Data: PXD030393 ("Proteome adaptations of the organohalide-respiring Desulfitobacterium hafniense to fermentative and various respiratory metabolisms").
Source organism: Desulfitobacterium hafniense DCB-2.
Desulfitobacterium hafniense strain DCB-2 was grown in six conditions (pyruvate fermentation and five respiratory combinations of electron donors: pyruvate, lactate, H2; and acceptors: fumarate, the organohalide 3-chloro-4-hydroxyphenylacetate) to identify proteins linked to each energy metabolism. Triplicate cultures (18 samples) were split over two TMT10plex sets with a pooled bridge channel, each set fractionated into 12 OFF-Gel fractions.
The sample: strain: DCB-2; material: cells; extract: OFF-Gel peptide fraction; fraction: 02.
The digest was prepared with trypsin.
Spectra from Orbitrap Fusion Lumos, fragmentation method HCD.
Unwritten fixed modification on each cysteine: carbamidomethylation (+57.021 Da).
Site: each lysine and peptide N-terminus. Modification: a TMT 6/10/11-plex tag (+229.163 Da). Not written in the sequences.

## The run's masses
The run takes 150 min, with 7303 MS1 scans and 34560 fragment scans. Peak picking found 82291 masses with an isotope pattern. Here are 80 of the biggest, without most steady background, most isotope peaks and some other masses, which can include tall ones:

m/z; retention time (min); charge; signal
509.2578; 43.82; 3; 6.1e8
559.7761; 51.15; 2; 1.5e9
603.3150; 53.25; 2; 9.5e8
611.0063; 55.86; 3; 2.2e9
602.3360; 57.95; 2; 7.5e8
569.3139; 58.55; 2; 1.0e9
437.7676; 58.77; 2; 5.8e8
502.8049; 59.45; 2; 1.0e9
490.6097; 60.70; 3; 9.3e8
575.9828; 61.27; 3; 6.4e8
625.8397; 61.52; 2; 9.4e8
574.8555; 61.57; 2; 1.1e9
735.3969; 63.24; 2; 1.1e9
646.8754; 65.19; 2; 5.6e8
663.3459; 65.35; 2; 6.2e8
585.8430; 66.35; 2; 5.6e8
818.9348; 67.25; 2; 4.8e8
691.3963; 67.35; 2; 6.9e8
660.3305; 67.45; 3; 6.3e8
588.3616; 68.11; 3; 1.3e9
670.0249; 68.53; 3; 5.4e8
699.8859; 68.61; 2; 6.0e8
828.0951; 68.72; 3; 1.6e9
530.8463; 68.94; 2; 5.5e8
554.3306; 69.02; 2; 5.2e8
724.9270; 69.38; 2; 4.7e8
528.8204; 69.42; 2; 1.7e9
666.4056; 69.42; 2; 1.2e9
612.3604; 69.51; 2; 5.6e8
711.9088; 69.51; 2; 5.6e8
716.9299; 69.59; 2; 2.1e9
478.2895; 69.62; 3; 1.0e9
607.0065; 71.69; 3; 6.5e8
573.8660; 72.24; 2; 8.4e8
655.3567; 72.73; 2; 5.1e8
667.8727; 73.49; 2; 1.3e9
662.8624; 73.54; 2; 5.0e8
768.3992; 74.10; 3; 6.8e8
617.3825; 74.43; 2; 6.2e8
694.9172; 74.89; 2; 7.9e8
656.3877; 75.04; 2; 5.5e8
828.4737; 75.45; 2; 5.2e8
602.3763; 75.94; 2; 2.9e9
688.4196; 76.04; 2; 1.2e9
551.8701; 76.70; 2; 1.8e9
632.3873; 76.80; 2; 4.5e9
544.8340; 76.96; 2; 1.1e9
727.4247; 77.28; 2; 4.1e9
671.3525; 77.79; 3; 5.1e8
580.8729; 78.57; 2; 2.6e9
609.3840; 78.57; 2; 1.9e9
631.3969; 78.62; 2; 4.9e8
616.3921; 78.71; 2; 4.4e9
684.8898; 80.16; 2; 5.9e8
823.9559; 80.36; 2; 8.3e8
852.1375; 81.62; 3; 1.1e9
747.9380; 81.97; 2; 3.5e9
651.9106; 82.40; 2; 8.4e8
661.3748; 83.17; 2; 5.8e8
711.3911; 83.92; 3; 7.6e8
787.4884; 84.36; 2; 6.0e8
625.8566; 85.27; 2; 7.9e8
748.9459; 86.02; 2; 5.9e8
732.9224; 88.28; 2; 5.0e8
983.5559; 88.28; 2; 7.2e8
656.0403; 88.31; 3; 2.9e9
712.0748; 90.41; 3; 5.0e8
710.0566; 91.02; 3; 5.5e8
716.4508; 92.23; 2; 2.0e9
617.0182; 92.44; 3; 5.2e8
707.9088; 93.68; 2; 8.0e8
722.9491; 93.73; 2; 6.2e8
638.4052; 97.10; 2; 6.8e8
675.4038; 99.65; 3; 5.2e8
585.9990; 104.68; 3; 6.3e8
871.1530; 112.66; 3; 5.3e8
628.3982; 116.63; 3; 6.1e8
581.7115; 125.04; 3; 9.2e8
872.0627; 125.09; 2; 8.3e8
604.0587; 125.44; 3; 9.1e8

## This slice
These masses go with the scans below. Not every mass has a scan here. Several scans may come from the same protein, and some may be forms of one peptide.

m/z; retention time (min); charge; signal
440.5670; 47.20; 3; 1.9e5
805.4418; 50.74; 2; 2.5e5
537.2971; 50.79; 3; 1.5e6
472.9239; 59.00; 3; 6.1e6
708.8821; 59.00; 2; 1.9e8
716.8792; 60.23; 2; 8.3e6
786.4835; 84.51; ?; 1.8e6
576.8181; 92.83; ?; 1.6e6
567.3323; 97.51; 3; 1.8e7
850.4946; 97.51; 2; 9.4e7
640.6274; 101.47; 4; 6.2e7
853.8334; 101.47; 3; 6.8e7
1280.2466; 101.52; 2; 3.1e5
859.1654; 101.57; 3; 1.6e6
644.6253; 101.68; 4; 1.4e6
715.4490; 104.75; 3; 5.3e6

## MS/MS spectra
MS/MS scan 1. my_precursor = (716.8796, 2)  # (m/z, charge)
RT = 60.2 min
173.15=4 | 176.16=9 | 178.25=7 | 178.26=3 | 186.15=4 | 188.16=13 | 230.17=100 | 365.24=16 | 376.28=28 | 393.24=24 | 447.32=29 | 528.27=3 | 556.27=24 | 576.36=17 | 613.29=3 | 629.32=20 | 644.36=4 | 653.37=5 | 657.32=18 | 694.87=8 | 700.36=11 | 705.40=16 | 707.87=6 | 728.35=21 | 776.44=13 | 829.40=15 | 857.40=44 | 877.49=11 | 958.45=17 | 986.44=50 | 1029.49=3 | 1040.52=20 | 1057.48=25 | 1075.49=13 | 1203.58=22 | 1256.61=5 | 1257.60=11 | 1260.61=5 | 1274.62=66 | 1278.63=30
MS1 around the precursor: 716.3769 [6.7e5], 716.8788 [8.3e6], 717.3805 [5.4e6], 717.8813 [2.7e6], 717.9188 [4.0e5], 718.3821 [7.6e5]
Proposed sequence: YM(diox)TAEEAK
ID confidence: 90%
Other contenders: none close
Fragment matches:
173.15=4 (?) | 176.16=9 (?) | 178.25=7 (?) | 178.26=3 (?) | 186.15=4 (?) | 188.16=13 (?) | 230.17=100 (cleaved tag) | 365.24=16 (a1) | 376.28=28 (y1) | 393.24=24 (b1) | 447.32=29 (y2) | 528.27=3 (a2) | 556.27=24 (b2) | 576.36=17 (y3) | 613.29=3 (?) | 629.32=20 (a3) | 644.36=4 (?) | 653.37=5 (?) | 657.32=18 (b3) | 694.87=8 (?) | 700.36=11 (a4) | 705.40=16 (y4) | 707.87=6 (precursor-H2O(2+)) | 728.35=21 (b4) | 776.44=13 (y5) | 829.40=15 (a5) | 857.40=44 (b5) | 877.49=11 (y6) | 958.45=17 (a6) | 986.44=50 (b6) | 1029.49=3 (a7) | 1040.52=20 (y7) | 1057.48=25 (b7) | 1075.49=13 (?) | 1203.58=22 (?) | 1256.61=5 (?) | 1257.60=11 (?) | 1260.61=5 (?) | 1274.62=66 (?) | 1278.63=30 (?)

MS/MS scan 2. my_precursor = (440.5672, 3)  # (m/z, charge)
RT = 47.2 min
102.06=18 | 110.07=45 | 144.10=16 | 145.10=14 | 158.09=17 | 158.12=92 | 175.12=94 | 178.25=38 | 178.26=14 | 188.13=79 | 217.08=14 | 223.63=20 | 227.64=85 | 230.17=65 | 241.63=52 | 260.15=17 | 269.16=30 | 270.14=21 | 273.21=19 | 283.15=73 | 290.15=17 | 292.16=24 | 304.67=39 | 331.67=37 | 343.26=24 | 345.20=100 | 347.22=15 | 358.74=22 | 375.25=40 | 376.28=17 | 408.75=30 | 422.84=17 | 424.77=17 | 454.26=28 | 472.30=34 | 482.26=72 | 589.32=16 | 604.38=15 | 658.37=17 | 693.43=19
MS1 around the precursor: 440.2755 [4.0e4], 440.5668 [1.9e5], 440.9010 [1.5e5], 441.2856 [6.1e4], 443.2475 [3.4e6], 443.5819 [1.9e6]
Proposed sequence: IEADTDRDR
ID confidence: 99%
Other contenders: none close
Fragment matches:
102.06=18 (imm(E)) | 110.07=45 (?) | 144.10=16 (?) | 145.10=14 (?) | 158.09=17 (y1-NH3) | 158.12=92 (?) | 175.12=94 (y1) | 178.25=38 (?) | 178.26=14 (?) | 188.13=79 (?) | 217.08=14 (?) | 223.63=20 (y3(2+)) | 227.64=85 (?) | 230.17=65 (cleaved tag) | 241.63=52 (?) | 260.15=17 (?) | 269.16=30 (?) | 270.14=21 (?) | 273.21=19 (?) | 283.15=73 (?) | 290.15=17 (y2) | 292.16=24 (?) | 304.67=39 (?) | 331.67=37 (y5(2+)) | 343.26=24 (b1) | 345.20=100 (?) | 347.22=15 (?) | 358.74=22 (?) | 375.25=40 (?) | 376.28=17 (?) | 408.75=30 (?) | 422.84=17 (?) | 424.77=17 (?) | 454.26=28 (?) | 472.30=34 (b2) | 482.26=72 (?) | 589.32=16 (?) | 604.38=15 (?) | 658.37=17 (b4) | 693.43=19 (?)

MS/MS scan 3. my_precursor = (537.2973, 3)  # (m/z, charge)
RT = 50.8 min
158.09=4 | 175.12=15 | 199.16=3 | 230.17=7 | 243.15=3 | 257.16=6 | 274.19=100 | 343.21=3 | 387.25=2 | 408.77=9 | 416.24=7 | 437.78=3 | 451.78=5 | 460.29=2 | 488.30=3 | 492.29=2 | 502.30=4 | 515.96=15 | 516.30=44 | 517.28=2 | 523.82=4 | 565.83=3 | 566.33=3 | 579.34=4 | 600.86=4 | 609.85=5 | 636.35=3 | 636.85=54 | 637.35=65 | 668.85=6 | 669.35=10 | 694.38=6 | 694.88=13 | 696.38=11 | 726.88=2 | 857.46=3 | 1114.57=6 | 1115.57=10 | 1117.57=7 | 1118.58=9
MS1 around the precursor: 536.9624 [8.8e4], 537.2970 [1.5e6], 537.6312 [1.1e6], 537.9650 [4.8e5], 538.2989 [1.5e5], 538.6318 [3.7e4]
Proposed sequence: ADKETAM(ox)DVR
ID confidence: 90%
Other contenders: none close
Fragment matches:
158.09=4 (y1-NH3) | 175.12=15 (y1) | 199.16=3 (?) | 230.17=7 (cleaved tag) | 243.15=3 (?) | 257.16=6 (y2-NH3) | 274.19=100 (y2) | 343.21=3 (?) | 387.25=2 (b3(2+)) | 408.77=9 (?) | 416.24=7 (b2) | 437.78=3 (?) | 451.78=5 (b4(2+)) | 460.29=2 (?) | 488.30=3 (?) | 492.29=2 (?) | 502.30=4 (b5(2+)) | 515.96=15 (precursor-CH4SO(3+)) | 516.30=44 (?) | 517.28=2 (?) | 523.82=4 (?) | 565.83=3 (?) | 566.33=3 (?) | 579.34=4 (?) | 600.86=4 (?) | 609.85=5 (?) | 636.35=3 (?) | 636.85=54 (?) | 637.35=65 (?) | 668.85=6 (b8(2+)) | 669.35=10 (b8(2+)+i) | 694.38=6 (?) | 694.88=13 (?) | 696.38=11 (?) | 726.88=2 (?) | 857.46=3 (?) | 1114.57=6 (?) | 1115.57=10 (?) | 1117.57=7 (?) | 1118.58=9 (?)

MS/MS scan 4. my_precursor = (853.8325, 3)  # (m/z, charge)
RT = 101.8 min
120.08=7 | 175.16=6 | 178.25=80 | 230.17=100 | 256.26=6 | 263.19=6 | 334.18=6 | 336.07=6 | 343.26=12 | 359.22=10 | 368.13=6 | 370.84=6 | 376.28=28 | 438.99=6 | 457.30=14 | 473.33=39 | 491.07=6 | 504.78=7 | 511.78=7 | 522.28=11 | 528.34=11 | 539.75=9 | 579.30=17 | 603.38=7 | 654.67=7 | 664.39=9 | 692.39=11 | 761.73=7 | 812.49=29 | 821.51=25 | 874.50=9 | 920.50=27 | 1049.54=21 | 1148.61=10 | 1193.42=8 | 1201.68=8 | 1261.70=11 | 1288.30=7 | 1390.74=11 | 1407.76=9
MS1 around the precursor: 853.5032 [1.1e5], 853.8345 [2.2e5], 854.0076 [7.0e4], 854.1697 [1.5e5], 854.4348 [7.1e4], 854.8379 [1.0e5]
Proposed sequence: EYGLIDEVLEKPNQPK
ID confidence: 99%
Other contenders: none close
Fragment matches:
120.08=7 (?) | 175.16=6 (?) | 178.25=80 (?) | 230.17=100 (cleaved tag) | 256.26=6 (?) | 263.19=6 (?) | 334.18=6 (internal-YGL) | 336.07=6 (?) | 343.26=12 (?) | 359.22=10 (b1) | 368.13=6 (?) | 370.84=6 (?) | 376.28=28 (y1) | 438.99=6 (?) | 457.30=14 (?) | 473.33=39 (y2) | 491.07=6 (?) | 504.78=7 (?) | 511.78=7 (?) | 522.28=11 (b2) | 528.34=11 (?) | 539.75=9 (?) | 579.30=17 (b3) | 603.38=7 (?) | 654.67=7 (?) | 664.39=9 (a4) | 692.39=11 (b4) | 761.73=7 (?) | 812.49=29 (y5) | 821.51=25 (?) | 874.50=9 (b11(2+)) | 920.50=27 (b6) | 1049.54=21 (b7) | 1148.61=10 (b8) | 1193.42=8 (?) | 1201.68=8 (?) | 1261.70=11 (b9) | 1288.30=7 (?) | 1390.74=11 (b10) | 1407.76=9 (?)

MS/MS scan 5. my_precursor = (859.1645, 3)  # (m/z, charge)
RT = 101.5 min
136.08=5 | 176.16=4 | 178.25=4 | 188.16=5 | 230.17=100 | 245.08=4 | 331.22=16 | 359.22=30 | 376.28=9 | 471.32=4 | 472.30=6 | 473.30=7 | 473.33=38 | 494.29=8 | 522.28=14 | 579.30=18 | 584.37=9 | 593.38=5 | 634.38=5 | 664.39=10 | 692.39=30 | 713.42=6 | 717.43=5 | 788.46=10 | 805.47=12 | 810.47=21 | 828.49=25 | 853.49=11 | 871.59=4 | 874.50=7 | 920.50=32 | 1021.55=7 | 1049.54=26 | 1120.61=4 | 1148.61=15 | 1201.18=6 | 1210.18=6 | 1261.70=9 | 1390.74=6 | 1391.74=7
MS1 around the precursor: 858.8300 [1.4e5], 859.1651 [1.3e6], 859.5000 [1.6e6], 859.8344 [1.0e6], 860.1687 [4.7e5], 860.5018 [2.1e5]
Relative to scan 4, the neutral mass is about 16.00 Da heavier. Shared peaks include that scan's b6, b7, b8, b9, b10, b11(2+), y1 and y2. Moved by the same mass: scan 4's y5 to 828.49.
Proposed sequence: EYGLIDEVLEKP(ox)NQPK
ID confidence: 70%
Other contenders: none close
Fragment matches:
136.08=5 (imm(Y)) | 176.16=4 (?) | 178.25=4 (?) | 188.16=5 (?) | 230.17=100 (cleaved tag) | 245.08=4 (internal-DE) | 331.22=16 (a1) | 359.22=30 (b1) | 376.28=9 (y1) | 471.32=4 (internal-KP(ox)) | 472.30=6 (?) | 473.30=7 (?) | 473.33=38 (y2) | 494.29=8 (a2) | 522.28=14 (b2) | 579.30=18 (b3) | 584.37=9 (y3-NH3) | 593.38=5 (y6(2+)) | 634.38=5 (?) | 664.39=10 (a4) | 692.39=30 (b4) | 713.42=6 (internal-KP(ox)NQ) | 717.43=5 (?) | 788.46=10 (?) | 805.47=12 (b5) | 810.47=21 (?) | 828.49=25 (y5) | 853.49=11 (precursor-NH3(3+)) | 871.59=4 (?) | 874.50=7 (b11(2+)) | 920.50=32 (b6) | 1021.55=7 (a7) | 1049.54=26 (b7) | 1120.61=4 (a8) | 1148.61=15 (b8) | 1201.18=6 (?) | 1210.18=6 (?) | 1261.70=9 (b9) | 1390.74=6 (b10) | 1391.74=7 (b10+i)

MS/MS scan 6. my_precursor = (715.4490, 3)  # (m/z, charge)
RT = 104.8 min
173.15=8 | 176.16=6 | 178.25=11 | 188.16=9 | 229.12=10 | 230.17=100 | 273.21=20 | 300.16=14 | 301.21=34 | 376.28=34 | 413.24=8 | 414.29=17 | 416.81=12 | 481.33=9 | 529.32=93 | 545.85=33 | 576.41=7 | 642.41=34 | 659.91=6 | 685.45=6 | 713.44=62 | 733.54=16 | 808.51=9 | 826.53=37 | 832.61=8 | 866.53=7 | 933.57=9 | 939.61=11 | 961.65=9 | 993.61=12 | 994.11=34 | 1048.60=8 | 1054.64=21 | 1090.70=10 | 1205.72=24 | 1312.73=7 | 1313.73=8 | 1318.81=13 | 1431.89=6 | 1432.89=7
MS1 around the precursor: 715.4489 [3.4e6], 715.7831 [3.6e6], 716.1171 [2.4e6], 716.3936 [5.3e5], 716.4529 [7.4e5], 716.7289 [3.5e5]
Proposed sequence: ALDLALIDEEVKK
ID confidence: 99%
Other contenders: none close
Fragment matches:
173.15=8 (?) | 176.16=6 (?) | 178.25=11 (?) | 188.16=9 (?) | 229.12=10 (internal-LD) | 230.17=100 (cleaved tag) | 273.21=20 (a1) | 300.16=14 (internal-DLA) | 301.21=34 (b1) | 376.28=34 (y1) | 413.24=8 (internal-LDLA) | 414.29=17 (b2) | 416.81=12 (y3(2+)) | 481.33=9 (y4(2+)) | 529.32=93 (b3) | 545.85=33 (y5(2+)) | 576.41=7 (?) | 642.41=34 (b4) | 659.91=6 (y7(2+)) | 685.45=6 (a5) | 713.44=62 (b5) | 733.54=16 (y2) | 808.51=9 (y10(2+)) | 826.53=37 (b6) | 832.61=8 (y3) | 866.53=7 (?) | 933.57=9 (?) | 939.61=11 (b7) | 961.65=9 (y4) | 993.61=12 (?) | 994.11=34 (?) | 1048.60=8 (?) | 1054.64=21 (b8) | 1090.70=10 (y5) | 1205.72=24 (y6) | 1312.73=7 (b10) | 1313.73=8 (b10+i) | 1318.81=13 (y7) | 1431.89=6 (y8) | 1432.89=7 (y8+i)

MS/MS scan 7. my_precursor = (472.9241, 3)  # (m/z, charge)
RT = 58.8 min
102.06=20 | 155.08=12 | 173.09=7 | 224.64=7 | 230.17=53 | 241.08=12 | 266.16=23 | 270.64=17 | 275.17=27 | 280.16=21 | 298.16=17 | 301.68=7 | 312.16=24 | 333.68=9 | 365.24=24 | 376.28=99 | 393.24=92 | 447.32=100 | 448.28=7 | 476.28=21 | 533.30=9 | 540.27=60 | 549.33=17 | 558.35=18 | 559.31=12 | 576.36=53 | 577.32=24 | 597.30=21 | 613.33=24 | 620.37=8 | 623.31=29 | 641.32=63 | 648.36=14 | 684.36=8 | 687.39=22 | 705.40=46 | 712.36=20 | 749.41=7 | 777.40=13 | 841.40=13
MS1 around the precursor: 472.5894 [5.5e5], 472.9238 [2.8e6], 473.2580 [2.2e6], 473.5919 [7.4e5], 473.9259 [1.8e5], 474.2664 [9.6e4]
Against scan 1, this peptide measures about 15.99 Da lighter. Recurring here: scan 1's b1, y1, y2, y3 and y4. Shifted by that mass: that scan's b2 to 540.27, b3 to 641.32, b4 to 712.36, b5 to 841.40.
Proposed sequence: YM(ox)TAEEAK
ID confidence: 99%
Other contenders: none close
Fragment matches:
102.06=20 (imm(E)) | 155.08=12 (internal-TA-H2O) | 173.09=7 (internal-TA) | 224.64=7 (?) | 230.17=53 (cleaved tag) | 241.08=12 (?) | 266.16=23 (?) | 270.64=17 (?) | 275.17=27 (?) | 280.16=21 (?) | 298.16=17 (?) | 301.68=7 (?) | 312.16=24 (?) | 333.68=9 (?) | 365.24=24 (a1) | 376.28=99 (y1) | 393.24=92 (b1) | 447.32=100 (y2) | 448.28=7 (?) | 476.28=21 (b2-CH4SO) | 533.30=9 (?) | 540.27=60 (b2) | 549.33=17 (?) | 558.35=18 (y3-H2O) | 559.31=12 (?) | 576.36=53 (y3) | 577.32=24 (b3-CH4SO) | 597.30=21 (?) | 613.33=24 (a3) | 620.37=8 (?) | 623.31=29 (b3-H2O) | 641.32=63 (b3) | 648.36=14 (b4-CH4SO) | 684.36=8 (a4) | 687.39=22 (y4-H2O) | 705.40=46 (y4) | 712.36=20 (b4) | 749.41=7 (?) | 777.40=13 (b5-CH4SO) | 841.40=13 (b5)

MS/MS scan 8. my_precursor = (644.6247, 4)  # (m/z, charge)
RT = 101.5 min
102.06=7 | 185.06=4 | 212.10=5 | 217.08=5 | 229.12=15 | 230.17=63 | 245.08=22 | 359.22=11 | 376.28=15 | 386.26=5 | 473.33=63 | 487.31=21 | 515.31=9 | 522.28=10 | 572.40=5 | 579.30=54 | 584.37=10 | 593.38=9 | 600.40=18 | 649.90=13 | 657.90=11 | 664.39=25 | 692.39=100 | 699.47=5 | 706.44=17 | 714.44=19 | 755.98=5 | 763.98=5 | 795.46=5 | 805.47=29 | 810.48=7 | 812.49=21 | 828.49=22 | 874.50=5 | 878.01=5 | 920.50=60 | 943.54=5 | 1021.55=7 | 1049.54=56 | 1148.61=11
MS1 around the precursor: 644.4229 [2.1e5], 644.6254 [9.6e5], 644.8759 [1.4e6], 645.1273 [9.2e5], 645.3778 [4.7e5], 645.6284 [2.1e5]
Relative to scan 4, the neutral mass is about 15.99 Da heavier. Shared peaks include that scan's b3, b4, b6, b7, b8, b11(2+), y1 and y2. Moved by the same mass: scan 4's y5 to 828.49.
Proposed sequence: EYGLIDEVLEKP(ox)NQPK
ID confidence: 75%
Other contenders: none close
Fragment matches:
102.06=7 (imm(E)) | 185.06=4 (?) | 212.10=5 (?) | 217.08=5 (internal-DE-CO) | 229.12=15 (internal-ID) | 230.17=63 (cleaved tag) | 245.08=22 (internal-DE) | 359.22=11 (b1) | 376.28=15 (y1) | 386.26=5 (?) | 473.33=63 (y2) | 487.31=21 (internal-EK) | 515.31=9 (?) | 522.28=10 (b2) | 572.40=5 (?) | 579.30=54 (b3) | 584.37=10 (y3-NH3) | 593.38=9 (y6(2+)) | 600.40=18 (internal-LEK) | 649.90=13 (?) | 657.90=11 (y7(2+)) | 664.39=25 (a4) | 692.39=100 (b4) | 699.47=5 (internal-VLEK) | 706.44=17 (?) | 714.44=19 (y8(2+)) | 755.98=5 (?) | 763.98=5 (y9(2+)) | 795.46=5 (?) | 805.47=29 (b5) | 810.48=7 (?) | 812.49=21 (?) | 828.49=22 (y5) | 874.50=5 (b11(2+)) | 878.01=5 (?) | 920.50=60 (b6) | 943.54=5 (?) | 1021.55=7 (a7) | 1049.54=56 (b7) | 1148.61=11 (b8)

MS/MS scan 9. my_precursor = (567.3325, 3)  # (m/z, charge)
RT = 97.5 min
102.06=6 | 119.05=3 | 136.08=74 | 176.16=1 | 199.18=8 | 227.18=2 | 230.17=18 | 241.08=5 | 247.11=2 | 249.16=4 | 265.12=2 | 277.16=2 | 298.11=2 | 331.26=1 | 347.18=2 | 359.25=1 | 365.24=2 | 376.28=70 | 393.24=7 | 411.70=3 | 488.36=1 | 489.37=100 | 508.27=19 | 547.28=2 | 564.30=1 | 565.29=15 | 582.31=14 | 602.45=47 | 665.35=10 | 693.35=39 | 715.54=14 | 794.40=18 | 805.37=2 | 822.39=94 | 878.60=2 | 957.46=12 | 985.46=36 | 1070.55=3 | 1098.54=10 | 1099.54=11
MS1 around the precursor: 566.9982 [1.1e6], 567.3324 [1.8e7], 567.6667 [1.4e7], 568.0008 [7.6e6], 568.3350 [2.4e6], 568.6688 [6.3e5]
Proposed sequence: YDGQEYLILK
ID confidence: 99%
Other contenders: none close
Fragment matches:
102.06=6 (imm(E)) | 119.05=3 (?) | 136.08=74 (imm(Y)) | 176.16=1 (?) | 199.18=8 (internal-LI-CO) | 227.18=2 (internal-LI) | 230.17=18 (cleaved tag) | 241.08=5 (?) | 247.11=2 (?) | 249.16=4 (internal-YL-CO) | 265.12=2 (?) | 277.16=2 (internal-YL) | 298.11=2 (?) | 331.26=1 (?) | 347.18=2 (?) | 359.25=1 (y1-NH3) | 365.24=2 (a1) | 376.28=70 (y1) | 393.24=7 (b1) | 411.70=3 (?) | 488.36=1 (?) | 489.37=100 (y2) | 508.27=19 (b2) | 547.28=2 (b3-H2O) | 564.30=1 (?) | 565.29=15 (b3) | 582.31=14 (?) | 602.45=47 (y3) | 665.35=10 (a4) | 693.35=39 (b4) | 715.54=14 (y4) | 794.40=18 (a5) | 805.37=2 (b5-NH3) | 822.39=94 (b5) | 878.60=2 (y5) | 957.46=12 (a6) | 985.46=36 (b6) | 1070.55=3 (a7) | 1098.54=10 (b7) | 1099.54=11 (b7+i)

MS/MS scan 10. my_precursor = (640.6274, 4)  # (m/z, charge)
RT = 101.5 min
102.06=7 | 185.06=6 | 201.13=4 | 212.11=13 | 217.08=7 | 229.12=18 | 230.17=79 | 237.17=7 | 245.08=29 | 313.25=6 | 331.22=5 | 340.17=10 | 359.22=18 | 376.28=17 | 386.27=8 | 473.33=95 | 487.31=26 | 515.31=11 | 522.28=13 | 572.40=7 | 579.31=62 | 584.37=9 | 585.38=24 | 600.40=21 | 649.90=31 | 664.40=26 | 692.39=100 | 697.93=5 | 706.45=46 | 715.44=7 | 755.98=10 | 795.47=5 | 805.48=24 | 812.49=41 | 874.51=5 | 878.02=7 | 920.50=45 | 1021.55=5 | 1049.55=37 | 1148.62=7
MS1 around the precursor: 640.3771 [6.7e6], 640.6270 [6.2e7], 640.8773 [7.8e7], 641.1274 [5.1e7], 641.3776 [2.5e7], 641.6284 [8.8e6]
The same neutral mass as scan 4, at another charge and at about the same time. Recurring here: scan 4's b4, b6, b7, b8, b11(2+), y1, y2 and y5.
Proposed sequence: EYGLIDEVLEKPNQPK
ID confidence: 99%
Other contenders: none close
Fragment matches:
102.06=7 (imm(E)) | 185.06=6 (?) | 201.13=4 (internal-ID-CO) | 212.11=13 (internal-PN) | 217.08=7 (internal-DE-CO) | 229.12=18 (internal-ID) | 230.17=79 (cleaved tag) | 237.17=7 (y2(2+)) | 245.08=29 (internal-DE) | 313.25=6 (?) | 331.22=5 (a1) | 340.17=10 (internal-PNQ) | 359.22=18 (b1) | 376.28=17 (y1) | 386.27=8 (?) | 473.33=95 (y2) | 487.31=26 (internal-EK) | 515.31=11 (?) | 522.28=13 (b2) | 572.40=7 (?) | 579.31=62 (b3) | 584.37=9 (y3-NH3) | 585.38=24 (y6(2+)) | 600.40=21 (internal-LEK) | 649.90=31 (y7(2+)) | 664.40=26 (a4) | 692.39=100 (b4) | 697.93=5 (y8-NH3(2+)) | 706.45=46 (y8(2+)) | 715.44=7 (y4) | 755.98=10 (y9(2+)) | 795.47=5 (y5-NH3) | 805.48=24 (b5) | 812.49=41 (y5) | 874.51=5 (b11(2+)) | 878.02=7 (y11(2+)) | 920.50=45 (b6) | 1021.55=5 (a7) | 1049.55=37 (b7) | 1148.62=7 (b8)

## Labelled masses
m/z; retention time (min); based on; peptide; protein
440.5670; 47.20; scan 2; IEADTDRDR; clpP2
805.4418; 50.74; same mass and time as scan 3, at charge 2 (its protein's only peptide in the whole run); ADKETAM(ox)DVR; Transcriptional regulator, GntR family (B8FP89) (rests on one peptide)
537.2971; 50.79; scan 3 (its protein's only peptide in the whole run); ADKETAM(ox)DVR; Transcriptional regulator, GntR family (B8FP89) (rests on one peptide)
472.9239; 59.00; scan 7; YM(ox)TAEEAK; clpP2
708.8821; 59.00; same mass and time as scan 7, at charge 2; YM(ox)TAEEAK; clpP2
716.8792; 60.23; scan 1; YM(diox)TAEEAK; clpP2
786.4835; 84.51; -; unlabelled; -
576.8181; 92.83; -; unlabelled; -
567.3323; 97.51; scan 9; YDGQEYLILK; groES
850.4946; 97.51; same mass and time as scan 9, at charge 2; YDGQEYLILK; groES
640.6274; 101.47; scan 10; EYGLIDEVLEKPNQPK; clpP2
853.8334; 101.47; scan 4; EYGLIDEVLEKPNQPK; clpP2
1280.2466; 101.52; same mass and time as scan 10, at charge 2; EYGLIDEVLEKPNQPK; clpP2
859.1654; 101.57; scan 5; EYGLIDEVLEKP(ox)NQPK (uncertain); clpP2, if the peptide is right
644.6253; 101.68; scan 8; EYGLIDEVLEKP(ox)NQPK (uncertain); clpP2, if the peptide is right
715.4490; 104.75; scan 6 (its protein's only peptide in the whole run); ALDLALIDEEVKK; Metal dependent phosphohydrolase (B8FVJ5) (rests on one peptide)

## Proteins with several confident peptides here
- Scans 1, 2, 4, 7 and 10: 3 peptides of ATP-dependent Clp protease proteolytic subunit 2 (clpP2, Q24S49). These scans cover residues 169-201 of its 202 residues. Scans 5 and 8 may belong here too.